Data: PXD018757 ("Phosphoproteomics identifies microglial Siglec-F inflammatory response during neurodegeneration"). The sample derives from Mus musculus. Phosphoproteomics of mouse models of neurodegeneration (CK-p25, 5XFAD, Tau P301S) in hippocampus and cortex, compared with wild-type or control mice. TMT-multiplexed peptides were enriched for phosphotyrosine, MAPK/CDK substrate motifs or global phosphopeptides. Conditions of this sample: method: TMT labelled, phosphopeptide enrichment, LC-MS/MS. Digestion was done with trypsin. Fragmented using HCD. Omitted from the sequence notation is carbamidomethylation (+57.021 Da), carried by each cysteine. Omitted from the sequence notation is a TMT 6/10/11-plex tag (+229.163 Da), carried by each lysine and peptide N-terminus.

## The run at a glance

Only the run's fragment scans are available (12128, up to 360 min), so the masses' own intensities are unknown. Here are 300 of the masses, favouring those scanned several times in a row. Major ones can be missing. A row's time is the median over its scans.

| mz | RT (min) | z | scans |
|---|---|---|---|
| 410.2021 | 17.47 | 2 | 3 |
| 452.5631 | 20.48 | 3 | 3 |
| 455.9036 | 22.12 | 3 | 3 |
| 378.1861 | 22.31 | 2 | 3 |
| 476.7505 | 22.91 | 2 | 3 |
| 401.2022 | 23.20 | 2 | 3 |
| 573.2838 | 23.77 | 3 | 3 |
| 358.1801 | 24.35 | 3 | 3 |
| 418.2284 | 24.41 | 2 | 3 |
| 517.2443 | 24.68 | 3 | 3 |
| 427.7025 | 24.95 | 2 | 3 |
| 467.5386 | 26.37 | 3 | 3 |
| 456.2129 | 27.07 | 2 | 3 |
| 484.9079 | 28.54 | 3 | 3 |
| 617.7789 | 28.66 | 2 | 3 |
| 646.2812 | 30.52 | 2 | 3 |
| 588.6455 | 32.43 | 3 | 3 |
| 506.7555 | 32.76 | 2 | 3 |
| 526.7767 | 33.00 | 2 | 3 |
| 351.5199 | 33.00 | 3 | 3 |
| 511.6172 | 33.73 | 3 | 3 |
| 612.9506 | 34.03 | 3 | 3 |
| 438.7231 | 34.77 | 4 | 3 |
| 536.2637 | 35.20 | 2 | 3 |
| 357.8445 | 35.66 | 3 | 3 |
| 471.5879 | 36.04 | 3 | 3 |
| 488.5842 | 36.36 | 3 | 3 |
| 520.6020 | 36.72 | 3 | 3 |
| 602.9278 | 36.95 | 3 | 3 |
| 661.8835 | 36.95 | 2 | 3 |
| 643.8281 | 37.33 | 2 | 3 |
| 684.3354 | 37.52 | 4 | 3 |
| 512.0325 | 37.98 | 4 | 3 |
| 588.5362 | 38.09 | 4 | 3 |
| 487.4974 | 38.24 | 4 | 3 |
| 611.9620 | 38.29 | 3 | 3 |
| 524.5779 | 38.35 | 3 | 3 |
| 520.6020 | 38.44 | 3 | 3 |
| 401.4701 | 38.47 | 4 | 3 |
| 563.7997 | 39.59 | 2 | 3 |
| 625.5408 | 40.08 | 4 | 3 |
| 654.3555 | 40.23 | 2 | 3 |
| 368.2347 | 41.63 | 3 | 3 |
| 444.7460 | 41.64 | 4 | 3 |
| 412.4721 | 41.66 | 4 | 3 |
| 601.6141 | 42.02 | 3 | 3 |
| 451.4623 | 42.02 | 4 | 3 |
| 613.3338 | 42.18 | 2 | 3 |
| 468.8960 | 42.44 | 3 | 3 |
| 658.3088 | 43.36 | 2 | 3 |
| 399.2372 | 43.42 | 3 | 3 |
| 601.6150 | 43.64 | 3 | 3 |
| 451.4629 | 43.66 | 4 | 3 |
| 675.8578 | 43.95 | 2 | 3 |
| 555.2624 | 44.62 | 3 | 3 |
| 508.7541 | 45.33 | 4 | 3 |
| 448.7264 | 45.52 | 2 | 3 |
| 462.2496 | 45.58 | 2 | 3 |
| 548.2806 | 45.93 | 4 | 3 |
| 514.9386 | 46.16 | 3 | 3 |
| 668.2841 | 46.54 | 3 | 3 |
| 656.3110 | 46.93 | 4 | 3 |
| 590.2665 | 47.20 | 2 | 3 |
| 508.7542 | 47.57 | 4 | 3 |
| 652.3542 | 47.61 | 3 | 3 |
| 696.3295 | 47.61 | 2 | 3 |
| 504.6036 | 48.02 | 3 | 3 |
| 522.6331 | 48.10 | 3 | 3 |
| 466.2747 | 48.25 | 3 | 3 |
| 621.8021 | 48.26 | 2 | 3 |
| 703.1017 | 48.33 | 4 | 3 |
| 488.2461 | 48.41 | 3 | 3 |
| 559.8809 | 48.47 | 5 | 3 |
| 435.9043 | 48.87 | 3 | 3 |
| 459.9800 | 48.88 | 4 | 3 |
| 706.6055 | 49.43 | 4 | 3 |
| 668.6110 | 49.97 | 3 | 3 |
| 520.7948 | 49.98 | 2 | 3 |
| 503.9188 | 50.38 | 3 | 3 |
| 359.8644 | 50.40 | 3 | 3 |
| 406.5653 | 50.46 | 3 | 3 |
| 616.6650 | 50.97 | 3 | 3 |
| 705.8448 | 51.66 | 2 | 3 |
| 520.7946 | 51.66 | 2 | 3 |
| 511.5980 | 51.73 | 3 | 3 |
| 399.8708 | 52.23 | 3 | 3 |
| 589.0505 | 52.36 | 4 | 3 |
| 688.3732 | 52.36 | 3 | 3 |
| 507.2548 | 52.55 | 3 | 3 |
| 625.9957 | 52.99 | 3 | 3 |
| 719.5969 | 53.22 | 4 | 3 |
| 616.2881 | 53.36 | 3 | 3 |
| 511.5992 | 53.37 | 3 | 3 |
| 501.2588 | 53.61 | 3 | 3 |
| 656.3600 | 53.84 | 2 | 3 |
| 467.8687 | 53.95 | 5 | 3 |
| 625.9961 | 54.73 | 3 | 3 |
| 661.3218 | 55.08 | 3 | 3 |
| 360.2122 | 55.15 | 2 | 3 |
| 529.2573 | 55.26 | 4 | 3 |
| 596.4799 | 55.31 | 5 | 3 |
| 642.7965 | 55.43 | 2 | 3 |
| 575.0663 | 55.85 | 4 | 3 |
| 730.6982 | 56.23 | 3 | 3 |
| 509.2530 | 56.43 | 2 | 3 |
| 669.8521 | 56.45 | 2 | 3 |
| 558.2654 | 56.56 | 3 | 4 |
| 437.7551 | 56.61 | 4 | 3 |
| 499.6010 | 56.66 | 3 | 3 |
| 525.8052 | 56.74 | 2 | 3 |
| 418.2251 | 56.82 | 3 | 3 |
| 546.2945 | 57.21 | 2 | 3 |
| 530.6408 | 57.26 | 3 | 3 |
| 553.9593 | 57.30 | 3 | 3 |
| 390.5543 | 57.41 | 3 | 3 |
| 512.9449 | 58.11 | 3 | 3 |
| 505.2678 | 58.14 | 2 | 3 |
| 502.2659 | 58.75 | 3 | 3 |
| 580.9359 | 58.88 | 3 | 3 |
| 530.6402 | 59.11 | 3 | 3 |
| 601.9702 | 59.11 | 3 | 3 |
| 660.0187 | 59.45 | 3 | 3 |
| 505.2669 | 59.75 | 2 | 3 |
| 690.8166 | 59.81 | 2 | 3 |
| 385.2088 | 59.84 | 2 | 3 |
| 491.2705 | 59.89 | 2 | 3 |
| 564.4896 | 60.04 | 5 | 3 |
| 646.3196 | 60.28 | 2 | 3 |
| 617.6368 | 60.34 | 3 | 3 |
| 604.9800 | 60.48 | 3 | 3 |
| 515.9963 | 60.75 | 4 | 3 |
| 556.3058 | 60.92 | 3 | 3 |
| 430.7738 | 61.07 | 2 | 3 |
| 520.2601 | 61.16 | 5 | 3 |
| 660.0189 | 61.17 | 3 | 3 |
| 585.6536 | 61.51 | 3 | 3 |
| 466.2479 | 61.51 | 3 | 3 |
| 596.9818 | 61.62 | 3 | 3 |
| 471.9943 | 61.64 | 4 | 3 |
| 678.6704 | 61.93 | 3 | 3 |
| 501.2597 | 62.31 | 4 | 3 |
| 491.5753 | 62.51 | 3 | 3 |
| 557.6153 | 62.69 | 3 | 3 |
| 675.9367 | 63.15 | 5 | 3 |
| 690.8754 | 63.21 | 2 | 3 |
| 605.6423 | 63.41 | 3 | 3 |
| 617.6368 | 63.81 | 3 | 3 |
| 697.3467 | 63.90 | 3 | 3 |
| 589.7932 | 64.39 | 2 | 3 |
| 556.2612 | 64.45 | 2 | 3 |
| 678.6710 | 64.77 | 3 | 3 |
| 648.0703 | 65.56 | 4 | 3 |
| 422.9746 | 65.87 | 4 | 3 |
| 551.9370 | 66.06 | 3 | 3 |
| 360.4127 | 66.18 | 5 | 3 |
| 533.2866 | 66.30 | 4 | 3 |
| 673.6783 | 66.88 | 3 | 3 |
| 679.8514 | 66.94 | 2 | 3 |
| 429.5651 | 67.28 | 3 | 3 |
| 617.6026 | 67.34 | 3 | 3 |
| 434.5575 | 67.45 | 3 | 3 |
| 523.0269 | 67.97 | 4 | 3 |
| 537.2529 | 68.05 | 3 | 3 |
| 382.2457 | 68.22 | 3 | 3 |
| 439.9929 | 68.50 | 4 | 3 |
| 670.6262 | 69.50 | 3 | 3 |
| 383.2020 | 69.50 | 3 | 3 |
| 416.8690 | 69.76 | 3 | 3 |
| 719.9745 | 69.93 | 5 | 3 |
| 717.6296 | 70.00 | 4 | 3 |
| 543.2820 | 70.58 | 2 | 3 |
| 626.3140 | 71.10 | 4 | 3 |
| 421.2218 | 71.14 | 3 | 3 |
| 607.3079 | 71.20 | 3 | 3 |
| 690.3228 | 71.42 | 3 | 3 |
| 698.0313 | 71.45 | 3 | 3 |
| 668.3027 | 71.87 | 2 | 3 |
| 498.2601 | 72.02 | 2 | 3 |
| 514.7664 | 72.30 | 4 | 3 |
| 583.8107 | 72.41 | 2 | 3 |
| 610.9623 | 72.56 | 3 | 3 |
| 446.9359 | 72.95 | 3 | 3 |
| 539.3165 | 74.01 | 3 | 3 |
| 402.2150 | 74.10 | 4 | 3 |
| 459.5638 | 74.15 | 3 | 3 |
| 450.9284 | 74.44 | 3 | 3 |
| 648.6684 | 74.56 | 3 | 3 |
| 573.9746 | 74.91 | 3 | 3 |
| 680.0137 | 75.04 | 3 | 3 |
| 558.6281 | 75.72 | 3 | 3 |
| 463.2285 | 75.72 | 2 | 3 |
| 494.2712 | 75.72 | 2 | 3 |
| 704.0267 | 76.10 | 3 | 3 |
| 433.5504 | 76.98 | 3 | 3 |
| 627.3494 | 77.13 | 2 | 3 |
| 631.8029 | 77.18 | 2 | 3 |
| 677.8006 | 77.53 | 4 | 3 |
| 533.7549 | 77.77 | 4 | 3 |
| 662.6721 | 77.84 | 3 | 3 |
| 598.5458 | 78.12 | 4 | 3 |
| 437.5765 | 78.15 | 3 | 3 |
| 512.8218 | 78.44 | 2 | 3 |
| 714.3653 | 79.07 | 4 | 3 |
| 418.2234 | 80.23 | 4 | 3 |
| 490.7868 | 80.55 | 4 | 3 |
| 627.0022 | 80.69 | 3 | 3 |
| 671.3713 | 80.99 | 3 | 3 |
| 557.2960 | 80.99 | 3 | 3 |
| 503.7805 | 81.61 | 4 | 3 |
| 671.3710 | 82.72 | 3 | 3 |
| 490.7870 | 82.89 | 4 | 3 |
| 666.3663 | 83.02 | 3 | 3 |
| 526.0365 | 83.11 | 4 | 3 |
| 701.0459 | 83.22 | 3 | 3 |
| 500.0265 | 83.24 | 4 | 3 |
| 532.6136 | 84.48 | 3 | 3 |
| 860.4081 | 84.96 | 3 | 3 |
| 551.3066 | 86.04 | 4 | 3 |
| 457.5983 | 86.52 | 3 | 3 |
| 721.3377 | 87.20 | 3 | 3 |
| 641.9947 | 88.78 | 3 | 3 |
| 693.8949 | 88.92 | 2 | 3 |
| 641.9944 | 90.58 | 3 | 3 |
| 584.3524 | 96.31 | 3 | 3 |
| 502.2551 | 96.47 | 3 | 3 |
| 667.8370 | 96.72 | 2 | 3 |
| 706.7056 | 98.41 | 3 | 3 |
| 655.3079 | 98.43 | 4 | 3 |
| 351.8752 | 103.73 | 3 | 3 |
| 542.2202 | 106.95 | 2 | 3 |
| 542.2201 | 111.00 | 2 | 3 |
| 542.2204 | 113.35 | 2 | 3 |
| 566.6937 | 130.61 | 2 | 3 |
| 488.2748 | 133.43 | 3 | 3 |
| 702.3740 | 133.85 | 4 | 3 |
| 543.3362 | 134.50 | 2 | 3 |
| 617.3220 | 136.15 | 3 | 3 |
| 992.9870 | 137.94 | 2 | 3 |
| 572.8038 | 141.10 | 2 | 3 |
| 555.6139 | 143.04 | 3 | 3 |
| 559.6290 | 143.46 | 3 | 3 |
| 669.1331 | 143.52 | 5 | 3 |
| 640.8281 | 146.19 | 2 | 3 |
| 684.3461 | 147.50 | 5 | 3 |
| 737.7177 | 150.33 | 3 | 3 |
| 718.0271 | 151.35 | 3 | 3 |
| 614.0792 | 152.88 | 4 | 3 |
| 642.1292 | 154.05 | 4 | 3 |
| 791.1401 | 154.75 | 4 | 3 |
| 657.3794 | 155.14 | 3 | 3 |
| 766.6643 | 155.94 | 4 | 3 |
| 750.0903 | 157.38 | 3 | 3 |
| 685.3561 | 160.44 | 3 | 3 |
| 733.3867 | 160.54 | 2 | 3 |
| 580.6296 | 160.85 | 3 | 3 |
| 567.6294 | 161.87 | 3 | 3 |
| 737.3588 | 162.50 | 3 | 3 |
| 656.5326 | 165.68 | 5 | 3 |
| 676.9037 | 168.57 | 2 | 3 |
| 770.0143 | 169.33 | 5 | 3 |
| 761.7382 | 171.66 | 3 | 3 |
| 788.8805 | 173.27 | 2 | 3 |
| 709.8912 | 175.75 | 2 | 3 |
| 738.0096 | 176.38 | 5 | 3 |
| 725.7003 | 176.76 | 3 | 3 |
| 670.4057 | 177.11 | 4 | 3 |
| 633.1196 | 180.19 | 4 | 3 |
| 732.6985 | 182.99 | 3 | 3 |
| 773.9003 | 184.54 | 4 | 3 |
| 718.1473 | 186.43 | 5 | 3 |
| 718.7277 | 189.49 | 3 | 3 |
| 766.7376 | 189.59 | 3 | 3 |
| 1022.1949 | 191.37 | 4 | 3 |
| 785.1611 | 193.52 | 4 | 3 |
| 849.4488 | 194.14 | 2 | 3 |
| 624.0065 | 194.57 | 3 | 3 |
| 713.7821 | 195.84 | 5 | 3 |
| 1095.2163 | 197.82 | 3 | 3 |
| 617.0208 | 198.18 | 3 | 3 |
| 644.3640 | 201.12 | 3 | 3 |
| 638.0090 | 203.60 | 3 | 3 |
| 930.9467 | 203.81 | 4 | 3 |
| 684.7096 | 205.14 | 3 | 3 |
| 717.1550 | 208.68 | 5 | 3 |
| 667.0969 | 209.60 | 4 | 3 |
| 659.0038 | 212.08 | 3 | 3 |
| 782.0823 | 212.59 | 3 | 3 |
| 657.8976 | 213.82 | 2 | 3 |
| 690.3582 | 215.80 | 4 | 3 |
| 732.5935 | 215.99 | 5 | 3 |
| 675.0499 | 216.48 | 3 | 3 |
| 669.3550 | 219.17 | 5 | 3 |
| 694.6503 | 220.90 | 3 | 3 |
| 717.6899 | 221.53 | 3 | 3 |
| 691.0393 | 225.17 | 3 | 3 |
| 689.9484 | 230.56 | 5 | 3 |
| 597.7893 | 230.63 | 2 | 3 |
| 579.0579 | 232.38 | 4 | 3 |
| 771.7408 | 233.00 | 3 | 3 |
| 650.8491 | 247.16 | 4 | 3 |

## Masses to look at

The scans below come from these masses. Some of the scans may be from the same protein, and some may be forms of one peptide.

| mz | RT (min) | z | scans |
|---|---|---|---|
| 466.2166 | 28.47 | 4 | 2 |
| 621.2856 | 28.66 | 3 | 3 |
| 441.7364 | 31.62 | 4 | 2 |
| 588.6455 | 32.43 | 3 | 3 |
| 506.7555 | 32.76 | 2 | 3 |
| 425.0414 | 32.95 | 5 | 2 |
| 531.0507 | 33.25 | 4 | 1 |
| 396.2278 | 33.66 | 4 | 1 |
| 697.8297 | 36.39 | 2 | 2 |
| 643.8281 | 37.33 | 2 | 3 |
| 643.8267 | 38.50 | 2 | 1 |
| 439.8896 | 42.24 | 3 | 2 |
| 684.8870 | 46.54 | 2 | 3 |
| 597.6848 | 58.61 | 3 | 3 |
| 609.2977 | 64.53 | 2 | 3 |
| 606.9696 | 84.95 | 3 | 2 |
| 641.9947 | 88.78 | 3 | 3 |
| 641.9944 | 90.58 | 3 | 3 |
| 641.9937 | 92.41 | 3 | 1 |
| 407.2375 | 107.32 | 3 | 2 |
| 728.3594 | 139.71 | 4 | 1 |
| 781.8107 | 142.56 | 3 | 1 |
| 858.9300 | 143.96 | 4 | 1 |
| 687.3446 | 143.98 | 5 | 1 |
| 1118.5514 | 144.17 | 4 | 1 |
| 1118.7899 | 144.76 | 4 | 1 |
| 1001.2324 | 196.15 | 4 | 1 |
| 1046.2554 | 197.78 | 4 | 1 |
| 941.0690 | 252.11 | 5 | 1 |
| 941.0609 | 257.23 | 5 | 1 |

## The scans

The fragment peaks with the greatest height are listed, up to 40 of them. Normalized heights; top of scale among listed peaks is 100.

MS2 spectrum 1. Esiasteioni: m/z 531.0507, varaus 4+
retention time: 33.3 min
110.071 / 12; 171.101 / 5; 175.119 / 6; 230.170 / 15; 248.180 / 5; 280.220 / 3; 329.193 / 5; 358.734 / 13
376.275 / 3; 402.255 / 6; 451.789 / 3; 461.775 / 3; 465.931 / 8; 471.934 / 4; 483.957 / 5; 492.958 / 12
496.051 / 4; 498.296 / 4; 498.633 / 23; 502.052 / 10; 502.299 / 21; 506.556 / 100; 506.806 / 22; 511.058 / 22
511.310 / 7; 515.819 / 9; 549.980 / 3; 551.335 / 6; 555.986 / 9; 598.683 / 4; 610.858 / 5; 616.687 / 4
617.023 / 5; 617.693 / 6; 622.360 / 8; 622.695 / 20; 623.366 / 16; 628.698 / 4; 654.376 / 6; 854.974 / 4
Peak identities: y1 = 376.275; y4++ = 358.734; b3++ = 402.255; b4++ = 451.789; b5++ = 515.819; b6++ = 551.335; y6-H3PO4++ = 461.775; b7-H2O++ = 610.858; b8-H3PO4++ = 654.376; prec-H3PO4++++ = 506.556; imm H = 110.071; whole tag = 230.170; prec-H3PO4++++ isotope = 506.806
Proposed sequence: KSEVQAHS(ph)PSRK, very high, 99%
Source protein: Microtubule-associated protein 2 (Map2, P20357)

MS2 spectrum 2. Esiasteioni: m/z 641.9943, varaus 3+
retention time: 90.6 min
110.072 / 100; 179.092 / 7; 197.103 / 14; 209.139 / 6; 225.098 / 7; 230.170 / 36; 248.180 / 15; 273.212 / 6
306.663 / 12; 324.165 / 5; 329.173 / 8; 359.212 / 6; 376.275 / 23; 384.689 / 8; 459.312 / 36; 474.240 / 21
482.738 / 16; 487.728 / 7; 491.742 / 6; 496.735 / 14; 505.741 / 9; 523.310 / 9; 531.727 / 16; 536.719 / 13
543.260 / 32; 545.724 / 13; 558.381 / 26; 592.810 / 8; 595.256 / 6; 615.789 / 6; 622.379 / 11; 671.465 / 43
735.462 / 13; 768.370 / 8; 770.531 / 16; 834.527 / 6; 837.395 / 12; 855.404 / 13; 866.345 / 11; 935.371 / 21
Peak identities: y1 = 376.275; y2 = 523.310; y3 = 622.379; y4 = 735.462; y5 = 834.527; b1 = 359.212; b2 = 474.240; b5 = 866.345; b7++ = 545.724; b8++ = 595.256; y2-CH4SO = 459.312; y3-CH4SO = 558.381; y4-CH4SO = 671.465; y5-CH4SO = 770.531; b3-H3PO4 = 543.260; b5-H3PO4 = 768.370; b6-H3PO4 = 855.404; b6-H2O = 935.371; b7-H3PO4++ = 496.735; b7-H2O++ = 536.719; internal SH-CO = 197.103; internal SH = 225.098; internal SHV = 324.165; imm H = 110.072; whole tag = 230.170
Proposed sequence: EDS(ph)PQSHVLVM(ox)K, very high, 99%
Source protein: Sodium/potassium-transporting ATPase subunit alpha-2 (Atp1a2, Q6PIE5)

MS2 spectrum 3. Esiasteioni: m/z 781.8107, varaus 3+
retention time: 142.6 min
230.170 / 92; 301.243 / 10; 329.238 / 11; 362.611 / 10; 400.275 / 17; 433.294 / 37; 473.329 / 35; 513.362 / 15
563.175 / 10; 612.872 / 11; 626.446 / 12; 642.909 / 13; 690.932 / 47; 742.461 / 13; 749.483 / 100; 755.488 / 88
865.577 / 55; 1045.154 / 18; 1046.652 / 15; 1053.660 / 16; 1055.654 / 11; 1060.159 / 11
Peak identities: y2 = 473.329; y5 = 742.461; y9++ = 690.932; b1 = 329.238; b2 = 400.275; b3 = 513.362; b4 = 626.446; b6-H3PO4 = 865.577; b6-H3PO4++ = 433.294; a1 = 301.243; whole tag = 230.170
Proposed sequence: VAIIRT(ph)PPKSPATPK, very high, 98%
Source protein: Microtubule-associated protein 2 (Map2, P20357)

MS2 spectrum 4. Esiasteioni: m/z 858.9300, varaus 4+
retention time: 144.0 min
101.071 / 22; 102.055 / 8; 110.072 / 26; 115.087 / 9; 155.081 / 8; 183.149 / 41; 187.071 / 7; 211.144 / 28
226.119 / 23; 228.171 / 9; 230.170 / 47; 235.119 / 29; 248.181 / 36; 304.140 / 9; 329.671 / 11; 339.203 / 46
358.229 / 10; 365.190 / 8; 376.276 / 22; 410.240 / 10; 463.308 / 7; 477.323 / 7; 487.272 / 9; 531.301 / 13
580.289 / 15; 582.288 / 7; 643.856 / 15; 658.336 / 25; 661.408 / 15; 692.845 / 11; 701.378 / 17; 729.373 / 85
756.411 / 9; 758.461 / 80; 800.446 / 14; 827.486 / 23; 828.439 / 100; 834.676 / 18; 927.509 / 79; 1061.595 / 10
Peak identities: y1 = 376.276; y2 = 477.323; y4 = 661.408; y5 = 758.461; y8++ = 580.289; y10++ = 692.845; b1 = 358.229; b2 = 487.272; b4 = 658.336; b5 = 729.373; b6 = 828.439; b7 = 927.509; y6-H3PO4 = 827.486; y8-H3PO4 = 1061.595; y8-H3PO4++ = 531.301; y10-H3PO4++ = 643.856; y13-H3PO4++ = 756.411; a5 = 701.378; a6 = 800.446; internal GP = 155.081; internal PL-CO = 183.149; internal GE = 187.071; internal PL = 211.144; internal PQ = 226.119; internal PH = 235.119; internal PLQ = 339.203; internal PLQA = 410.240; internal PLQAGD = 582.288; imm Q = 101.071; imm E = 102.055; imm H = 110.072; whole tag = 230.170
Proposed sequence: QENGAVVPLQAGDGEEGPAPQPHS(ph)PPSTK, very high, 99%
Source protein: Proline-rich transmembrane protein 2 (Prrt2, E9PUL5)

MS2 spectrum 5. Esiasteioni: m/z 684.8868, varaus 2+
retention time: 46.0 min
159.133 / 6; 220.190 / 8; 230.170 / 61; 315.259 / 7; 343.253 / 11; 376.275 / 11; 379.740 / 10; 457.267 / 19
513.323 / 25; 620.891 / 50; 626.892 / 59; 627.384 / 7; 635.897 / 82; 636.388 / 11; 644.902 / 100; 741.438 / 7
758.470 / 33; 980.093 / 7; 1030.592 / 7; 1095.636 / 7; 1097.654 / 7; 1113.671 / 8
Peak identities: y1 = 376.275; y4 = 758.470; y4++ = 379.740; b1 = 343.253; y4-NH3 = 741.438; b3-H3PO4 = 513.323; a1 = 315.259; prec-H3PO4++ = 635.897; whole tag = 230.170
Proposed sequence: IST(ph)PERK, moderate, 70%; alternatively IS(ph)TPERK, very low, 25%
Source protein: Microtubule-associated protein 2 (Map2, P20357)

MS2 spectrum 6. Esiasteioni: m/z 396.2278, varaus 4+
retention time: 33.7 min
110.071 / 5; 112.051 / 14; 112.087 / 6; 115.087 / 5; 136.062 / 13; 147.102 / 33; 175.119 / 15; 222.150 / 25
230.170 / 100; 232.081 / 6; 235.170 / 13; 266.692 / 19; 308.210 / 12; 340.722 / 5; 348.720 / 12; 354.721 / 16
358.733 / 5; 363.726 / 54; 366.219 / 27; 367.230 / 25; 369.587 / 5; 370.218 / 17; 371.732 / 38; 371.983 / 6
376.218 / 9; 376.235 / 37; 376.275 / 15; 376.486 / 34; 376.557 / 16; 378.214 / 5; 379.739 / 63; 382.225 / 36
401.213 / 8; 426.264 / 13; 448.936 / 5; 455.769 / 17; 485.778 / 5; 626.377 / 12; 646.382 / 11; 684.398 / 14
Peak identities: y1 = 376.275; y2++ = 266.692; y4++ = 379.739; b2++ = 222.150; b2-NH3 = 426.264; b4-NH3 = 626.377; b5-H3PO4++ = 363.726; prec-H3PO4++++ = 371.732; imm R-NH3 = 112.087; whole tag = 230.170; prec-H3PO4++++ isotope = 371.983
Proposed sequence: GRIST(ph)PERK, low, 50%; alternatively GRIS(ph)TPERK, very low, 10%
Source protein: Microtubule-associated protein 2 (Map2, P20357), if the peptide is right

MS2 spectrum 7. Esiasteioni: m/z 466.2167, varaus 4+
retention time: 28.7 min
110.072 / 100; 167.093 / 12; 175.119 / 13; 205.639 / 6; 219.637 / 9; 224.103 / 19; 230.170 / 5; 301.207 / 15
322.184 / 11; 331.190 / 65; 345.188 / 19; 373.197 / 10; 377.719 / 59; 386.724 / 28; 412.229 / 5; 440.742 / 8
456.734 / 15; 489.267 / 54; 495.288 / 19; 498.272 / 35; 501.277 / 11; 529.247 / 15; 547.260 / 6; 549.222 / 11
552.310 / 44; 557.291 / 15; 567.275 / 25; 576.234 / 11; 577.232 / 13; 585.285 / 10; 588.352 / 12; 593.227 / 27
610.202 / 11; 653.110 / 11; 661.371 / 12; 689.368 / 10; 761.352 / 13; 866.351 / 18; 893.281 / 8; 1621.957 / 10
Peak identities: y1 = 175.119; b1 = 301.207; b2++ = 219.637; b3 = 495.288; b4 = 552.310; b5 = 689.368; b5++ = 345.188; y5-H3PO4 = 501.277; y7-H3PO4++ = 377.719; b8-H3PO4++ = 456.734; a5 = 661.371; imm H = 110.072; whole tag = 230.170
Proposed sequence: AHGGHPGS(ph)PRGSLS(ph)R, low, 60%; alternatively AHGGHPGS(ph)PRGS(ph)LSR, low, 40%
Source protein: Proline-rich transmembrane protein 2 (Prrt2, E9PUL5)

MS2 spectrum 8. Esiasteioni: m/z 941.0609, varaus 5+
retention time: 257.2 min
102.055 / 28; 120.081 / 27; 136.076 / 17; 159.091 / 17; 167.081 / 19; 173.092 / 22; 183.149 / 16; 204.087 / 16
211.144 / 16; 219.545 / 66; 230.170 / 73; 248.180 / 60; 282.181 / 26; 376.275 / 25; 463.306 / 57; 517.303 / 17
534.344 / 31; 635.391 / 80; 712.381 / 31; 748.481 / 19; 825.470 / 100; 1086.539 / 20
Peak identities: y1 = 376.275; y2 = 463.306; y3 = 534.344; y4 = 635.391; y5 = 748.481; b5 = 712.381; b6 = 825.470; internal TA = 173.092; internal LP-CO = 183.149; internal LP = 211.144; internal ALP = 282.181; imm E = 102.055; whole tag = 230.170
Proposed sequence: DQPAALPLAEETANLPPS(ph)PPPS(ph)PASEQTATVEEDLLTASK, very low, 25%; alternatively DQPAALPLAEETANLPPS(ph)PPPSPAS(ph)EQTATVEEDLLTASK, very low, 5%; alternatively DQPAALPLAEETANLPPSPPPS(ph)PAS(ph)EQTATVEEDLLTASK, very low, 5%
Source protein: a variant or close relative of Microtubule-associated protein 2 (Map2, P20357), if the peptide is right

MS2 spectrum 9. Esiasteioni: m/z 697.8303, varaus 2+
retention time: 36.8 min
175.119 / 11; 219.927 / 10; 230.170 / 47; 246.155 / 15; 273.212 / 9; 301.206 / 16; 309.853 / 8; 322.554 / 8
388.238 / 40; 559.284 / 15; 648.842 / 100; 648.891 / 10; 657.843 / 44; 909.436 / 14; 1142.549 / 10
Peak identities: y1 = 175.119; y2 = 246.155; y5 = 559.284; b1 = 301.206; b2 = 388.238; y9-H3PO4 = 909.436; a1 = 273.212; prec-H3PO4++ = 648.842; whole tag = 230.170
Proposed sequence: ASPSPS(ph)PSEAR, moderate, 70%; alternatively ASPS(ph)PSPSEAR, very low, 25%
Source protein: Proline-rich transmembrane protein 2 (Prrt2, E9PUL5)

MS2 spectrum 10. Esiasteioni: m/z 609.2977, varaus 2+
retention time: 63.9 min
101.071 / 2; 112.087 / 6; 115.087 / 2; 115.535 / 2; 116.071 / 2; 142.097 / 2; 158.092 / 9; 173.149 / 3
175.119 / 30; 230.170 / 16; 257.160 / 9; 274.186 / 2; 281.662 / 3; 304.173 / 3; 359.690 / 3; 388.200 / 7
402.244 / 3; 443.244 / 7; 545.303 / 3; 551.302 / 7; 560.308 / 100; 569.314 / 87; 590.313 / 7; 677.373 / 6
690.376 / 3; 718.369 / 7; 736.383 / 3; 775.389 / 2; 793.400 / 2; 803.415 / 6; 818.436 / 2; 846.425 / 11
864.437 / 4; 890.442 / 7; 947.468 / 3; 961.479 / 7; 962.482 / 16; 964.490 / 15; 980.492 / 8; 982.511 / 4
Peak identities: y1 = 175.119; y2 = 274.186; y4 = 402.244; y6 = 677.373; y1-NH3 = 158.092; y2-NH3 = 257.160; y8-H3PO4 = 803.415; b3-H3PO4 = 443.244; b4-H3PO4 = 590.313; b5-H3PO4 = 718.369; b6-H3PO4 = 775.389; b7-H3PO4 = 846.425; prec-H3PO4++ = 560.308; imm Q = 101.071; imm R-NH3 = 112.087; whole tag = 230.170
Proposed sequence: SGS(ph)FQGAVR, moderate, 75%; alternatively S(ph)GSFQGAVR, very low, 25%
Source protein: Calcium-transporting ATPase (Atp2b3, A2ALL9)

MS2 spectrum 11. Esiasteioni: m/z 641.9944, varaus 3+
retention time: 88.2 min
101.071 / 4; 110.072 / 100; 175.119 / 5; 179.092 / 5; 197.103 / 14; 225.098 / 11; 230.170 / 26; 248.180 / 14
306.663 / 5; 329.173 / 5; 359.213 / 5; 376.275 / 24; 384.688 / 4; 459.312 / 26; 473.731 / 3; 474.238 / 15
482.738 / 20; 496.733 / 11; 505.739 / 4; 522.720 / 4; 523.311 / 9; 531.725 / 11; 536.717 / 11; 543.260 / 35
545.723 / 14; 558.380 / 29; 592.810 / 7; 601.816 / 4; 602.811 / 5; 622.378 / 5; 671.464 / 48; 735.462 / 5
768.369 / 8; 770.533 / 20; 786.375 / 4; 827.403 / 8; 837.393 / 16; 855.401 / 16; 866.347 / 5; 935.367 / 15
The same precursor as scan 2, but 2 min earlier. Recurring here: scan 2's b1, b2, b5, b7++, y1, y2, y3 and y4.
Peak identities: y1 = 376.275; y2 = 523.311; y3 = 622.378; y4 = 735.462; b1 = 359.213; b2 = 474.238; b5 = 866.347; b7++ = 545.723; y2-CH4SO = 459.312; y3-CH4SO = 558.380; y4-CH4SO = 671.464; y5-CH4SO = 770.533; b3-H3PO4 = 543.260; b5-H3PO4 = 768.369; b6-H3PO4 = 855.401; b6-H2O = 935.367; b7-H3PO4++ = 496.733; b7-H2O++ = 536.717; b9-H3PO4++ = 602.811; internal SH-CO = 197.103; internal SH = 225.098; imm Q = 101.071; imm H = 110.072; whole tag = 230.170
Proposed sequence: EDS(ph)PQSHVLVM(ox)K, very high, 99%
Source protein: Sodium/potassium-transporting ATPase subunit alpha-2 (Atp1a2, Q6PIE5)

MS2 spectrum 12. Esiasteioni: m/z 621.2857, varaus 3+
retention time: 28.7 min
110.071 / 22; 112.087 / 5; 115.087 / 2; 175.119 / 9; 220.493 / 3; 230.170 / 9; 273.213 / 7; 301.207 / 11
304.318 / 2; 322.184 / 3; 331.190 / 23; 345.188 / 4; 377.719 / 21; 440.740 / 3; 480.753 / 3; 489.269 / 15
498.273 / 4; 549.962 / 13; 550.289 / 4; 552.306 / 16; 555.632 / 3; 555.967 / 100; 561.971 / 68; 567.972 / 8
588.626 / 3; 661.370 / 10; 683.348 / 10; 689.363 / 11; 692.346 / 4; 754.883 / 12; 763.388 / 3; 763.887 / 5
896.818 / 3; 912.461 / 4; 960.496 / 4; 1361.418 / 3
Peak identities: y1 = 175.119; b1 = 301.207; b4 = 552.306; b5 = 689.363; b5++ = 345.188; y7-H3PO4++ = 377.719; b8-H3PO4 = 912.461; a1 = 273.213; a5 = 661.370; prec-H3PO4+++ = 588.626; imm H = 110.071; imm R-NH3 = 112.087; whole tag = 230.170
Proposed sequence: AHGGHPGS(ph)PRGSLS(ph)R, low, 45%; alternatively AHGGHPGS(ph)PRGS(ph)LSR, low, 45%
Source protein: Proline-rich transmembrane protein 2 (Prrt2, E9PUL5)

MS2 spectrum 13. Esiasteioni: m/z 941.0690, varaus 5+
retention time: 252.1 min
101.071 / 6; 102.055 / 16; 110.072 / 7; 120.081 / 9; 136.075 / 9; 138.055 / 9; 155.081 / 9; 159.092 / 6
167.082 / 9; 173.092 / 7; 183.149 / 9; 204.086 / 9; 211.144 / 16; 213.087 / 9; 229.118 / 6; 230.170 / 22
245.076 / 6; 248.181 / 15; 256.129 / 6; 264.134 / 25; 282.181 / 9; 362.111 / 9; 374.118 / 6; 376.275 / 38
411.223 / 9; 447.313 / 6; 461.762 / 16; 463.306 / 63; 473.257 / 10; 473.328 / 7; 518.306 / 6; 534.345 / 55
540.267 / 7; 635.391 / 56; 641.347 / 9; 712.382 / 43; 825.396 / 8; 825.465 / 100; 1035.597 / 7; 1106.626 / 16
Peak identities: y1 = 376.275; y2 = 463.306; y3 = 534.345; y4 = 635.391; b2 = 473.257; b4 = 641.347; b5 = 712.382; b6 = 825.465; b8 = 1035.597; internal TA-H2O = 155.081; internal TA = 173.092; internal LP-CO = 183.149; internal LP = 211.144; internal VE = 229.118; internal ED = 245.076; internal PAS = 256.129; internal ALP = 282.181; internal PPS(ph) = 362.111; internal EED = 374.118; internal PLAE = 411.223; internal PLAEE = 540.267; imm Q = 101.071; imm E = 102.055; whole tag = 230.170
Proposed sequence: DQPAALPLAEETANLPPS(ph)PPPS(ph)PASEQTATVEEDLLTASK, very low, 30%; alternatively DQPAALPLAEETANLPPS(ph)PPPSPAS(ph)EQTATVEEDLLTASK, very low, 10%; alternatively DQPAALPLAEETANLPPSPPPS(ph)PAS(ph)EQTATVEEDLLTASK, very low, 5%; alternatively DQPAALPLAEETANLPPS(ph)PPPSPASEQTAT(ph)VEEDLLTASK, very low, 5%
Source protein: a variant or close relative of Microtubule-associated protein 2 (Map2, P20357), if the peptide is right

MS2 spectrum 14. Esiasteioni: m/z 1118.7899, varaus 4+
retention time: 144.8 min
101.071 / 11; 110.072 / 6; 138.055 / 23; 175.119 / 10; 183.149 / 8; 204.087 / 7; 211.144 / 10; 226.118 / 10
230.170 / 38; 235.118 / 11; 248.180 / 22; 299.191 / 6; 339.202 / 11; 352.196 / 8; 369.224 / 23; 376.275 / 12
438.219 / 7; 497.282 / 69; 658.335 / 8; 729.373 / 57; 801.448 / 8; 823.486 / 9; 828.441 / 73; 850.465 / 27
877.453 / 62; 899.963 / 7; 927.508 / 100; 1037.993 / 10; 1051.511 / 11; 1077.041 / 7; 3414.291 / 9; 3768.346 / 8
Compared with scan 4, the neutral mass is about 1039.44 Da heavier. Shared peaks include scan 4's b4, b5, b6 and b7.
Peak identities: y1 = 175.119; y3 = 369.224; y5 = 497.282; y9 = 877.453; b4 = 658.335; b5 = 729.373; b6 = 828.441; b7 = 927.508; y3-NH3 = 352.196; y15-H3PO4++ = 850.465; internal PL-CO = 183.149; internal PL = 211.144; internal PQ = 226.118; internal PH = 235.118; internal PLQ = 339.202; imm Q = 101.071; imm H = 110.072; whole tag = 230.170
Proposed sequence: QENGAVVPLQAGDGEEGPAPQPHS(ph)PPS(ph)TKTPPAN(deam)GAPPR, low, 60%
Source protein: Proline-rich transmembrane protein 2 (Prrt2, E9PUL5), if the peptide is right

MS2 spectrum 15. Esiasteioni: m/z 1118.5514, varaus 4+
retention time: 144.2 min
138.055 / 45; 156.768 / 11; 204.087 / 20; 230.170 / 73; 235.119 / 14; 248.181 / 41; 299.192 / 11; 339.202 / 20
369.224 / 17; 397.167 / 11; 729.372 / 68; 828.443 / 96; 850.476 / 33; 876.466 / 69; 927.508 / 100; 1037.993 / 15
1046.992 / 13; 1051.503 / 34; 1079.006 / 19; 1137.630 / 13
Peak identities: y3 = 369.224; y9 = 876.466; b5 = 729.372; b6 = 828.443; b7 = 927.508; internal PH = 235.119; internal PLQ = 339.202; whole tag = 230.170
Proposed sequence: QENGAVVPLQAGDGEEGPAPQPHS(ph)PPSTKT(ph)PPANGAPPR, very low, 30%; alternatively QENGAVVPLQAGDGEEGPAPQPHS(ph)PPS(ph)TKTPPANGAPPR, very low, 10%; alternatively QENGAVVPLQAGDGEEGPAPQPHS(ph)PPST(ph)KTPPANGAPPR, very low, 5%; alternatively QENGAVVPLQAGDGEEGPAPQPHSPPS(ph)TKT(ph)PPANGAPPR, very low, 5%
Source protein: Proline-rich transmembrane protein 2 (Prrt2, E9PUL5), if the peptide is right

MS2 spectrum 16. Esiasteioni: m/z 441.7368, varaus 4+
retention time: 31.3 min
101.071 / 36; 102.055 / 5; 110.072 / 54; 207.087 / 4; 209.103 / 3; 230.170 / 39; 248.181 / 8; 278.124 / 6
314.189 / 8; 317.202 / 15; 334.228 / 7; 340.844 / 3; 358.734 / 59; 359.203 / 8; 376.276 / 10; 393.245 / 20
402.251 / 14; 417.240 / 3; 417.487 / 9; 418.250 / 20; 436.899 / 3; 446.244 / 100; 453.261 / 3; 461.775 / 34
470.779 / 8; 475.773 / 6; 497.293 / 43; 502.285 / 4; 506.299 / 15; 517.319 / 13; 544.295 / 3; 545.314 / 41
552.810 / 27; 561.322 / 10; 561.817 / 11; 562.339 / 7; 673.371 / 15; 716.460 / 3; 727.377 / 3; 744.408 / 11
Peak identities: y1 = 376.276; y4 = 716.460; y4++ = 358.734; y6+++ = 340.844; b1 = 317.202; b2 = 446.244; b3 = 545.314; b4 = 673.371; b5 = 744.408; y5-H3PO4++ = 393.245; y6-H3PO4++ = 461.775; y7-H3PO4++ = 497.293; y8-H3PO4++ = 561.322; b5-NH3 = 727.377; a2 = 418.250; a3 = 517.319; prec-H3PO4++++ = 417.240; internal AH = 209.103; imm Q = 101.071; imm E = 102.055; imm H = 110.072; whole tag = 230.170
Proposed sequence: SEVQAHS(ph)PSRK, very high, 99%
Source protein: Microtubule-associated protein 2 (Map2, P20357)

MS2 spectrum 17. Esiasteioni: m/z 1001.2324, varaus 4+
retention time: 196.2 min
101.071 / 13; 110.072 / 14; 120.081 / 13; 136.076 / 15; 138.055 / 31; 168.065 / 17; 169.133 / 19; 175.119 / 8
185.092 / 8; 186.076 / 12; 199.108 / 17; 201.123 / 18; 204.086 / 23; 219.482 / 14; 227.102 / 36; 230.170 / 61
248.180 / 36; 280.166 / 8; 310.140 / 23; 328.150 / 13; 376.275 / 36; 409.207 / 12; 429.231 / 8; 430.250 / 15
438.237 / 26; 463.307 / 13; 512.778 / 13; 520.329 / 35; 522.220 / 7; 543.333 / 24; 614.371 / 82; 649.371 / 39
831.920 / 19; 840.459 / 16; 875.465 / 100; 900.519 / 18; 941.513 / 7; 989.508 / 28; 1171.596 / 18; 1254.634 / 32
Peak identities: y1 = 376.275; y2 = 463.307; y3 = 520.329; y4 = 649.371; y6 = 875.465; y6++ = 438.237; y7 = 989.508; b2 = 430.250; b3 = 543.333; b4 = 614.371; b6 = 840.459; b7 = 941.513; b9 = 1171.596; y6-H2O++ = 429.231; b10-H3PO4 = 1254.634; internal PE-CO = 199.108; internal TV = 201.123; internal PE = 227.102; internal PET-H2O = 310.140; internal PET = 328.150; imm Q = 101.071; whole tag = 230.170
Proposed sequence: AELAPETTET(ph)PVET(ph)PETVQATDLSLNPEEGSK, very low, 25%; alternatively AELAPETTET(ph)PVETPETVQATDLS(ph)LNPEEGSK, very low, 10%; alternatively AELAPETT(ph)ETPVETPETVQATDLS(ph)LNPEEGSK, very low, 10%; alternatively AELAPETT(ph)ETPVET(ph)PETVQATDLSLNPEEGSK, very low, 5%
Source protein: Proline-rich transmembrane protein 2 (Prrt2, E9PUL5), if the peptide is right

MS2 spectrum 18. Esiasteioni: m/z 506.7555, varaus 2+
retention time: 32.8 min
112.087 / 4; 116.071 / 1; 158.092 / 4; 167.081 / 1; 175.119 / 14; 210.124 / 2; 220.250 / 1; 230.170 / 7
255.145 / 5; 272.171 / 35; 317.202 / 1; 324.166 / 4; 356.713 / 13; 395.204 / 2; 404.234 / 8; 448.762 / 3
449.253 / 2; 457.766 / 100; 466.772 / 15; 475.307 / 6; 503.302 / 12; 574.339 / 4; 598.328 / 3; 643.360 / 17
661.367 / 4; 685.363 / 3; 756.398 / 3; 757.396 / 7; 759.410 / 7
Peak identities: y1 = 175.119; y2 = 272.171; b1 = 317.202; b2 = 404.234; b3 = 503.302; b4 = 574.339; y1-NH3 = 158.092; y2-NH3 = 255.145; y6-H3PO4 = 598.328; b5-H3PO4 = 643.360; a3 = 475.307; prec-H3PO4++ = 457.766; imm R-NH3 = 112.087; whole tag = 230.170
Proposed sequence: SSVAS(ph)PR, very high, 99%
Source protein: Microtubule-associated protein 2 (Map2, P20357)

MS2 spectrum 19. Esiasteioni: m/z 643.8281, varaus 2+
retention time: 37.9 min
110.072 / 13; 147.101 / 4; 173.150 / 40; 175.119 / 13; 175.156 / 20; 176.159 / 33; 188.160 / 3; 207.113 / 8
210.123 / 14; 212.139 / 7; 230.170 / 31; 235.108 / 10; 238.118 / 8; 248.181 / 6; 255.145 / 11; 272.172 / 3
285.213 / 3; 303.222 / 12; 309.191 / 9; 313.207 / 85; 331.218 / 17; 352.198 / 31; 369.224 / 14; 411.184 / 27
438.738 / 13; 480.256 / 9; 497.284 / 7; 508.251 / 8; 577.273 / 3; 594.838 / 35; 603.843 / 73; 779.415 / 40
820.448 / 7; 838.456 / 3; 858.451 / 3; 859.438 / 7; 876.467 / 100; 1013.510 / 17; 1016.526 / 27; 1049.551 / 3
Peak identities: y1 = 175.119; y2 = 272.172; y3 = 369.224; y5 = 497.284; y8 = 779.415; y9 = 876.467; y9++ = 438.738; b1 = 411.184; y2-NH3 = 255.145; y3-NH3 = 352.198; y5-NH3 = 480.256; y9-NH3 = 859.438; b7-H3PO4 = 820.448; prec-H3PO4++ = 594.838; internal PPANGA = 508.251; whole tag = 230.170
Proposed sequence: T(ph)PPANGAPPR, very high, 99%
Source protein: Proline-rich transmembrane protein 2 (Prrt2, E9PUL5)

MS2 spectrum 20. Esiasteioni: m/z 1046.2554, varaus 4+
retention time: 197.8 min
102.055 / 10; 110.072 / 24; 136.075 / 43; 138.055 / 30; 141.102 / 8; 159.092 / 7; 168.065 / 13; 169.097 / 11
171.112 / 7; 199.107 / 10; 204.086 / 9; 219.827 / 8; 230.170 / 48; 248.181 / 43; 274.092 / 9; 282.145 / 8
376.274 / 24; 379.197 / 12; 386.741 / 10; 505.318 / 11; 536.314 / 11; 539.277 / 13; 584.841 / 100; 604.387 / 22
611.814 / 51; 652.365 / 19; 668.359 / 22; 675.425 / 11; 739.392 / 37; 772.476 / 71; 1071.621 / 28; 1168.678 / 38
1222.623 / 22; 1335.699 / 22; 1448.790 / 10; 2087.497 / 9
Peak identities: y1 = 376.274; y2 = 505.318; y3 = 604.387; y4 = 675.425; y5 = 772.476; y5++ = 386.741; y8 = 1071.621; y8++ = 536.314; y9 = 1168.678; y9++ = 584.841; b3 = 539.277; b4 = 652.365; b5 = 739.392; b10 = 1222.623; b10++ = 611.814; b11 = 1335.699; b11++ = 668.359; b12 = 1448.790; internal PA-CO = 141.102; internal PA = 169.097; internal AV = 171.112; internal PT = 199.107; imm E = 102.055; imm H = 110.072; imm Y = 136.075; whole tag = 230.170
Proposed sequence: GHDLSPLASDILTNTS(ph)GSMDEGDDYLPPTTPAVEK, very low, 25%; alternatively GHDLSPLASDILTNTSGS(ph)MDEGDDYLPPTTPAVEK, very low, 25%; alternatively GHDLSPLASDILTNT(ph)SGSMDEGDDYLPPTTPAVEK, very low, 15%; alternatively GHDLSPLASDILT(ph)NTSGSMDEGDDYLPPTTPAVEK, very low, 15%
Source protein: Microtubule-associated protein 2 (Map2, P20357), if the peptide is right

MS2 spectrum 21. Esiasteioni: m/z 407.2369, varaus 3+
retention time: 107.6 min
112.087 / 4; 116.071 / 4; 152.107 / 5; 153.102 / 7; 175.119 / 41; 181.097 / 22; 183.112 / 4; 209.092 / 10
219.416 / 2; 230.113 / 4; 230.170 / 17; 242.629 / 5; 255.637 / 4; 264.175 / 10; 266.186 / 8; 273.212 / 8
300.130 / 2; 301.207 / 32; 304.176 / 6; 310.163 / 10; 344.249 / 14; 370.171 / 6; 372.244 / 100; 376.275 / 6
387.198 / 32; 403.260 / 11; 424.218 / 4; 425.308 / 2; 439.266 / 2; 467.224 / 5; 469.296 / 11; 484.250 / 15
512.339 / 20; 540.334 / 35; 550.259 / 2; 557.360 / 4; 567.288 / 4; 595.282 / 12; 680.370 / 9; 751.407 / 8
Peak identities: none
Proposed sequence: unidentified

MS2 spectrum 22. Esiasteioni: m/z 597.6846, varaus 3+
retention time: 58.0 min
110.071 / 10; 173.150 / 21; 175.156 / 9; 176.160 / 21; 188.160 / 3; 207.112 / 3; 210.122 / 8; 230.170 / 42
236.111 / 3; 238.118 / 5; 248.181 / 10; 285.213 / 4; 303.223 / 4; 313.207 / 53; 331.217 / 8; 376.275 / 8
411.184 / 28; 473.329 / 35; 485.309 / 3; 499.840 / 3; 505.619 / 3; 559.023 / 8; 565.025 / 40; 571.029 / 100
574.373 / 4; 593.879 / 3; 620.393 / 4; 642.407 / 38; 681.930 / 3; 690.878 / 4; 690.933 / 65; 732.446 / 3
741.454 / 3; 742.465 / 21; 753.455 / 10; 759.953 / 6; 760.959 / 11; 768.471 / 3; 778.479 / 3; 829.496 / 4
Relative to scan 3, this peptide measures about 552.38 Da lighter. Recurring here: that scan's y2, y5 and y9++.
Peak identities: y1 = 376.275; y2 = 473.329; y3 = 574.373; y5 = 742.465; y6 = 829.496; y7++ = 593.879; y8++ = 642.407; y9++ = 690.933; b1 = 411.184; y9-H2O++ = 681.930; prec-H3PO4+++ = 565.025; whole tag = 230.170
Proposed sequence: T(ph)PPKSPATPK, very high, 99%
Source protein: Microtubule-associated protein 2 (Map2, P20357)

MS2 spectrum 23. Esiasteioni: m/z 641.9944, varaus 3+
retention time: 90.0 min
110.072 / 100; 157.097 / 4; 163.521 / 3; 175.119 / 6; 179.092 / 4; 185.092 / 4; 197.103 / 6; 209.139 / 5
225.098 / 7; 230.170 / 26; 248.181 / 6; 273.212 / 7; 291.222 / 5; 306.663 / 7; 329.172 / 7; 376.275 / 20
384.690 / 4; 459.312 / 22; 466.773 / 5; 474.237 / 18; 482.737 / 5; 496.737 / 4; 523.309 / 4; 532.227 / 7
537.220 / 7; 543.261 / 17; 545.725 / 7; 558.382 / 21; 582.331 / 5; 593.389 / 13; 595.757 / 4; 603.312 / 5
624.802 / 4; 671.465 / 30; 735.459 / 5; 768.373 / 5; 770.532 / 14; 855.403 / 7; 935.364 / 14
The same precursor as scan 11, but 2 min later. Recurring here: scan 11's b2, b7++, y1, y2 and y4.
Peak identities: y1 = 376.275; y2 = 523.309; y4 = 735.459; b2 = 474.237; b7++ = 545.725; y2-CH4SO = 459.312; y3-CH4SO = 558.382; y4-CH4SO = 671.465; y5-CH4SO = 770.532; b3-H3PO4 = 543.261; b5-H3PO4 = 768.373; b6-H3PO4 = 855.403; b6-H2O = 935.364; b7-H3PO4++ = 496.737; internal SH-CO = 197.103; internal SH = 225.098; imm H = 110.072; whole tag = 230.170
Proposed sequence: EDS(ph)PQSHVLVM(ox)K, very high, 99%
Source protein: Sodium/potassium-transporting ATPase subunit alpha-2 (Atp1a2, Q6PIE5)

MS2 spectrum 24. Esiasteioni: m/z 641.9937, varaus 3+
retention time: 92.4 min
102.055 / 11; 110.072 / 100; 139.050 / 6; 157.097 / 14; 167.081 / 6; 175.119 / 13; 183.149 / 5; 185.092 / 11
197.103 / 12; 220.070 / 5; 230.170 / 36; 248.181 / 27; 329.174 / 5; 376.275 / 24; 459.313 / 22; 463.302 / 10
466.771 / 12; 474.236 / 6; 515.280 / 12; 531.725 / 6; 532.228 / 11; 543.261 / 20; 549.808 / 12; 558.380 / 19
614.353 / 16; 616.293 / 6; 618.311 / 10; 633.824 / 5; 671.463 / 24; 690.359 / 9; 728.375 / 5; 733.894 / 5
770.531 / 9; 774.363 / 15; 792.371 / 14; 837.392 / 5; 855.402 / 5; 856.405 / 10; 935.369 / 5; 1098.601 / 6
Peak identities: y1 = 376.275; b2 = 474.236; y2-CH4SO = 459.313; y3-CH4SO = 558.380; y4-CH4SO = 671.463; y5-CH4SO = 770.531; b3-H3PO4 = 543.261; b6-H3PO4 = 855.402; b6-H2O = 935.369; imm E = 102.055; imm H = 110.072; whole tag = 230.170
Proposed sequence: EDS(ph)PQSHVLVM(ox)K, high, 85%
Source protein: Sodium/potassium-transporting ATPase subunit alpha-2 (Atp1a2, Q6PIE5)

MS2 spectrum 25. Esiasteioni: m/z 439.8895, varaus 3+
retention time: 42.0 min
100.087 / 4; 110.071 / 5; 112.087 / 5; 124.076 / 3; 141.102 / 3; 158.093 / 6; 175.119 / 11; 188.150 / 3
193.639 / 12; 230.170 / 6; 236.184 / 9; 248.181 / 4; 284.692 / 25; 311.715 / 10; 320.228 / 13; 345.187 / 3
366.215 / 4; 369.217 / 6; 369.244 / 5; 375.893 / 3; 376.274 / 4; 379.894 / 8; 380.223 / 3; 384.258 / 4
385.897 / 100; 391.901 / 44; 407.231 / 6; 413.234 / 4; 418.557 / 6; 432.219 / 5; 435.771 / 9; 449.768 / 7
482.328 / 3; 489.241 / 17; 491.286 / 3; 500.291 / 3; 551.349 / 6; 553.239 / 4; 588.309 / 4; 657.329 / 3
Peak identities: y1 = 175.119; y5 = 553.239; b1++ = 193.639; y1-NH3 = 158.093; y3-CH4SO = 345.187; y4-CH4SO = 432.219; y5-CH4SO = 489.241; y6-CH4SO = 588.309; b2-NH3 = 482.328; b3-H3PO4++ = 284.692; b7-H3PO4++ = 449.768; prec-H3PO4+++ = 407.231; prec-CH4SO+++ = 418.557; imm R-NH3 = 112.087; whole tag = 230.170
Proposed sequence: RLS(ph)VGSSM(ox)R, very high, 98%
Source protein: Large neutral amino acids transporter small subunit 4 (Slc43a2, Q8CGA3)

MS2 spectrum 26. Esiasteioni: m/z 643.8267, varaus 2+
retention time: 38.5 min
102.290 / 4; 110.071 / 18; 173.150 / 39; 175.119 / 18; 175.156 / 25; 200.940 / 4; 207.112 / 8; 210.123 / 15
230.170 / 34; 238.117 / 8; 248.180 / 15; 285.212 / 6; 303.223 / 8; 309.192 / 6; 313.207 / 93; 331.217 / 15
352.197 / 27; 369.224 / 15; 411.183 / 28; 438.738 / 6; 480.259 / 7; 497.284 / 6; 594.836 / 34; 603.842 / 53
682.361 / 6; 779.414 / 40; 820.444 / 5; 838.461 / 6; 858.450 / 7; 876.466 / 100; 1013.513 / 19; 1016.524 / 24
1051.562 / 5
The same precursor as scan 19. Shared peaks include scan 19's b1, y1, y3, y5, y8, y9 and y9++.
Peak identities: y1 = 175.119; y3 = 369.224; y5 = 497.284; y7 = 682.361; y8 = 779.414; y9 = 876.466; y9++ = 438.738; b1 = 411.183; y3-NH3 = 352.197; y5-NH3 = 480.259; b7-H3PO4 = 820.444; prec-H3PO4++ = 594.836; whole tag = 230.170
Proposed sequence: T(ph)PPANGAPPR, very high, 99%
Source protein: Proline-rich transmembrane protein 2 (Prrt2, E9PUL5)

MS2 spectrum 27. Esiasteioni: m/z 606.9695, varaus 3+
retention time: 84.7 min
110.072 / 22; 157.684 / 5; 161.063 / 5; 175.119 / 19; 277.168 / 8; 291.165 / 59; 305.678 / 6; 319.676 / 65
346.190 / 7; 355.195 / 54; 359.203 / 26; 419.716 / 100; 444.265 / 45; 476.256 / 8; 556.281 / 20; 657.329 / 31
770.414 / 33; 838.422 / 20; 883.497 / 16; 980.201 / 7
Peak identities: y1 = 175.119; y3 = 359.203; b2 = 444.265; b3++ = 291.165; b4++ = 319.676; b5++ = 355.195; b6 = 838.422; b6++ = 419.716; b7++ = 476.256; y5-H3PO4 = 556.281; y6-H3PO4 = 657.329; y7-H3PO4 = 770.414; y8-H3PO4 = 883.497; b5-H2O++ = 346.190; imm H = 110.072
Proposed sequence: VDHGAEIITQS(ph)PSR, high, 95%
Source protein: Microtubule-associated protein 2 (Map2, P20357)

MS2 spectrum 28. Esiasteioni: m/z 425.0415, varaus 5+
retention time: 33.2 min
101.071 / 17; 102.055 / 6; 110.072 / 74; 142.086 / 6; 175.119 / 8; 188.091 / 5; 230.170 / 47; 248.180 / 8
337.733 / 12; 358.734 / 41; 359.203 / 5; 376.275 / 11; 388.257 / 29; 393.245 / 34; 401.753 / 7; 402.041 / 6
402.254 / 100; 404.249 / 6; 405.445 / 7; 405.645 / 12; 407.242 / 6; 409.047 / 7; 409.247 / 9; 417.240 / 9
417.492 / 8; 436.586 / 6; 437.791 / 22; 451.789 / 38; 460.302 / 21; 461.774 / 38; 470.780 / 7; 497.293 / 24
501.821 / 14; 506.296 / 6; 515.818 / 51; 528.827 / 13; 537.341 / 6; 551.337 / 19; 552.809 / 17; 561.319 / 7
The same neutral mass as scan 1, at another charge and at about the same time. The peaks in common include scan 1's b3++, b4++, b5++, b6++, y1 and y4++.
Peak identities: y1 = 376.275; y4++ = 358.734; b2++ = 337.733; b3++ = 402.254; b4++ = 451.789; b5++ = 515.818; b6++ = 551.337; y6-H3PO4++ = 461.774; y7-H3PO4++ = 497.293; y8-H3PO4++ = 561.319; b3-H2O++ = 393.245; prec-H3PO4^5 = 405.445; imm Q = 101.071; imm E = 102.055; imm H = 110.072; whole tag = 230.170; prec-H3PO4^5 isotope = 405.645
Proposed sequence: KSEVQAHS(ph)PSRK, very high, 99%
Source protein: Microtubule-associated protein 2 (Map2, P20357)

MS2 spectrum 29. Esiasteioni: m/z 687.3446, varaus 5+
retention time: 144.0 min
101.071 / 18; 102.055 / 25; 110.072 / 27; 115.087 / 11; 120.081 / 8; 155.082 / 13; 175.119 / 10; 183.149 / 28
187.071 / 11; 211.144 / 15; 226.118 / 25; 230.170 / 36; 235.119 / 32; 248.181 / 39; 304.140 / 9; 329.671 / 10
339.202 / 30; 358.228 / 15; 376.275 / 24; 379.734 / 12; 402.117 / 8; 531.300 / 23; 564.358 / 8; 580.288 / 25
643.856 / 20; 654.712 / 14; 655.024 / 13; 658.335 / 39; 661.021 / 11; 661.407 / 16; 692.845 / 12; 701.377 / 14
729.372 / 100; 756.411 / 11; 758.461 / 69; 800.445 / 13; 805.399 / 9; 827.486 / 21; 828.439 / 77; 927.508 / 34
Same neutral mass as scan 4, in a different charge state and at about the same time. Recurring here: scan 4's b5, b6, b7, y1, y4, y5, y8++ and y10++.
Peak identities: y1 = 376.275; y3 = 564.358; y4 = 661.407; y5 = 758.461; y5++ = 379.734; y8++ = 580.288; y10++ = 692.845; y13++ = 805.399; b1 = 358.228; b4 = 658.335; b5 = 729.372; b6 = 828.439; b7 = 927.508; y6-H3PO4 = 827.486; y8-H3PO4++ = 531.300; y10-H3PO4++ = 643.856; y13-H3PO4++ = 756.411; a5 = 701.377; a6 = 800.445; internal GP = 155.082; internal PL-CO = 183.149; internal GE = 187.071; internal PL = 211.144; internal PQ = 226.118; internal PH = 235.119; internal PLQ = 339.202; internal PHS(ph) = 402.117; imm Q = 101.071; imm E = 102.055; imm H = 110.072; whole tag = 230.170
Proposed sequence: QENGAVVPLQAGDGEEGPAPQPHS(ph)PPSTK, high, 90%
Source protein: Proline-rich transmembrane protein 2 (Prrt2, E9PUL5)

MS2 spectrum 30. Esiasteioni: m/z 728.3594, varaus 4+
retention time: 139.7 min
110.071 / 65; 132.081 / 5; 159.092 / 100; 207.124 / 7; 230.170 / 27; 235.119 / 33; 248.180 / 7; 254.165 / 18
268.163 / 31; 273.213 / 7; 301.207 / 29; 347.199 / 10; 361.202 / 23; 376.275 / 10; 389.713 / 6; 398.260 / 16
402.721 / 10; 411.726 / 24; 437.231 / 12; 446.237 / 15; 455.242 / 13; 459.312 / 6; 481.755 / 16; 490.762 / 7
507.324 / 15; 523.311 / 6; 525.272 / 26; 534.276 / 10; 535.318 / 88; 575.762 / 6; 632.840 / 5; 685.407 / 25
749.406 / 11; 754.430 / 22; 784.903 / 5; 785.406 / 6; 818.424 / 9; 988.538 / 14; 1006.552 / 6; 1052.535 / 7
Peak identities: y1 = 376.275; y2 = 523.311; y4 = 749.406; y7++ = 575.762; b1 = 301.207; b2 = 398.260; b3 = 535.318; b3++ = 268.163; b4++ = 361.202; b5++ = 411.726; b6++ = 455.242; b7++ = 490.762; b8++ = 534.276; y2-CH4SO = 459.312; y4-CH4SO = 685.407; y5-H3PO4 = 818.424; y7-H3PO4 = 1052.535; b5-H2O++ = 402.721; b6-H2O++ = 446.237; b7-H2O++ = 481.755; b8-H2O++ = 525.272; a1 = 273.213; a3 = 507.324; internal PH-CO = 207.124; internal PH = 235.119; imm H = 110.071; imm W = 159.092; whole tag = 230.170
Proposed sequence: APHWTSASLTEAAAHPHS(ph)PEM(ox)K, very high, 99%
Source protein: Microtubule-associated protein 2 (Map2, P20357)

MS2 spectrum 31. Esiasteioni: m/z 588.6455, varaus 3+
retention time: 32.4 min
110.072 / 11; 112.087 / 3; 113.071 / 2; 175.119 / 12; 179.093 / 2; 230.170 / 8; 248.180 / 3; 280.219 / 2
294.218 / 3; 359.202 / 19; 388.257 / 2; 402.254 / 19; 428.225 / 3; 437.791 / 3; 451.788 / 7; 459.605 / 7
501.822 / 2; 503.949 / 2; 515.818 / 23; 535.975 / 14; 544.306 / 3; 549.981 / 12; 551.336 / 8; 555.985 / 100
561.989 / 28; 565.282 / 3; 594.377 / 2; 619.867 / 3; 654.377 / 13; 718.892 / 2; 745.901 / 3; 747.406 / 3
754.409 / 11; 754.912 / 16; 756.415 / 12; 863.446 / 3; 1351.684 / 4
Relative to scan 28, the neutral mass is about 357.26 Da lighter. The peaks in common include that scan's b3++, b4++, b5++ and b6++.
Peak identities: y1 = 175.119; y3 = 359.202; b1++ = 294.218; b3++ = 402.254; b4++ = 451.788; b5++ = 515.818; b6++ = 551.336; b7++ = 619.867; y4-H3PO4 = 428.225; y5-H3PO4 = 565.282; y8-H3PO4 = 863.446; b8-H3PO4++ = 654.377; prec-H3PO4+++ = 555.985; imm H = 110.072; imm R-NH3 = 112.087; whole tag = 230.170
Proposed sequence: KSEVQAHS(ph)PSR, very high, 99%
Source protein: Microtubule-associated protein 2 (Map2, P20357)

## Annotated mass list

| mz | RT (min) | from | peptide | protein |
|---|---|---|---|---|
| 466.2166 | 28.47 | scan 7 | AHGGHPGS(ph)PRGSLS(ph)R (site uncertain) | Prrt2 |
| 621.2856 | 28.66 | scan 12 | AHGGHPGS(ph)PRGSLS(ph)R (site uncertain) | Prrt2 |
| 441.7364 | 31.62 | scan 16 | SEVQAHS(ph)PSRK | Map2 |
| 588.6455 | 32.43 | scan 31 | KSEVQAHS(ph)PSR | Map2 |
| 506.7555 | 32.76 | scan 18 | SSVAS(ph)PR | Map2 |
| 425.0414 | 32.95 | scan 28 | KSEVQAHS(ph)PSRK | Map2 |
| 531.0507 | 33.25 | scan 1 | KSEVQAHS(ph)PSRK | Map2 |
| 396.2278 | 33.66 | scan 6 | GRIST(ph)PERK (uncertain) | Map2, if the peptide is right |
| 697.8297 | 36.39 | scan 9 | ASPSPS(ph)PSEAR (site uncertain) | Prrt2 |
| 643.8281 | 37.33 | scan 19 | T(ph)PPANGAPPR | Prrt2 |
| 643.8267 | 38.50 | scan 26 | T(ph)PPANGAPPR | Prrt2 |
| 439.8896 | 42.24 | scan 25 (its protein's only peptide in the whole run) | RLS(ph)VGSSM(ox)R | Slc43a2 (rests on one peptide) |
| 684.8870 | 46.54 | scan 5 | IST(ph)PERK (site uncertain) | Map2 |
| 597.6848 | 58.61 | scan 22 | T(ph)PPKSPATPK | Map2 |
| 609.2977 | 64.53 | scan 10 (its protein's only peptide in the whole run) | SGS(ph)FQGAVR (site uncertain) | Atp2b3 (rests on one peptide) |
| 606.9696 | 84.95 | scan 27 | VDHGAEIITQS(ph)PSR | Map2 |
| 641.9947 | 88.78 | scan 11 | EDS(ph)PQSHVLVM(ox)K | Atp1a2 |
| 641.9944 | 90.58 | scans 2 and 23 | EDS(ph)PQSHVLVM(ox)K | Atp1a2 |
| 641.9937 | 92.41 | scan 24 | EDS(ph)PQSHVLVM(ox)K | Atp1a2 |
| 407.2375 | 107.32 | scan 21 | not assigned | - |
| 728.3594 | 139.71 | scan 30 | APHWTSASLTEAAAHPHS(ph)PEM(ox)K | Map2 |
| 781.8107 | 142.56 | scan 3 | VAIIRT(ph)PPKSPATPK | Map2 |
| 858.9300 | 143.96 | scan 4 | QENGAVVPLQAGDGEEGPAPQPHS(ph)PPSTK | Prrt2 |
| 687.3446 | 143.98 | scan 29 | QENGAVVPLQAGDGEEGPAPQPHS(ph)PPSTK | Prrt2 |
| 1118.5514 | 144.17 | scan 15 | QENGAVVPLQAGDGEEGPAPQPHS(ph)PPSTKT(ph)PPANGAPPR (only a guess) | Prrt2, if the peptide is right |
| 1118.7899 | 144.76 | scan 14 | QENGAVVPLQAGDGEEGPAPQPHS(ph)PPS(ph)TKTPPAN(deam)GAPPR (uncertain) | Prrt2, if the peptide is right |
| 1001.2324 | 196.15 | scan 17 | AELAPETTET(ph)PVET(ph)PETVQATDLSLNPEEGSK (only a guess) | Prrt2, if the peptide is right |
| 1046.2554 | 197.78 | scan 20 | GHDLSPLASDILTNTS(ph)GSMDEGDDYLPPTTPAVEK (only a guess) | Map2, if the peptide is right |
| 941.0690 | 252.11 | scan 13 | DQPAALPLAEETANLPPS(ph)PPPS(ph)PASEQTATVEEDLLTASK (only a guess) | a variant or close relative of Map2, if the peptide is right |
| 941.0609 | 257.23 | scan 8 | DQPAALPLAEETANLPPS(ph)PPPS(ph)PASEQTATVEEDLLTASK (only a guess) | a variant or close relative of Map2, if the peptide is right |

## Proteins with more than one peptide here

- Scans 1, 3, 5, 16, 18, 22, 27, 28, 30 and 31: 9 peptides of Microtubule-associated protein 2 (Map2, P20357). These scans cover residues 11-32, 1443-1449, 1478-1489, 1645-1659 and 1773-1793 of its 1828 residues. Scans 6, 8, 13 and 20 may belong here too.
- Scans 4, 7, 9, 12, 19, 26 and 29: 4 peptides of Proline-rich transmembrane protein 2 (Prrt2, E9PUL5). These scans cover residues 97-107, 185-223 and 237-251 of its 346 residues. Scans 14, 15 and 17 may belong here too.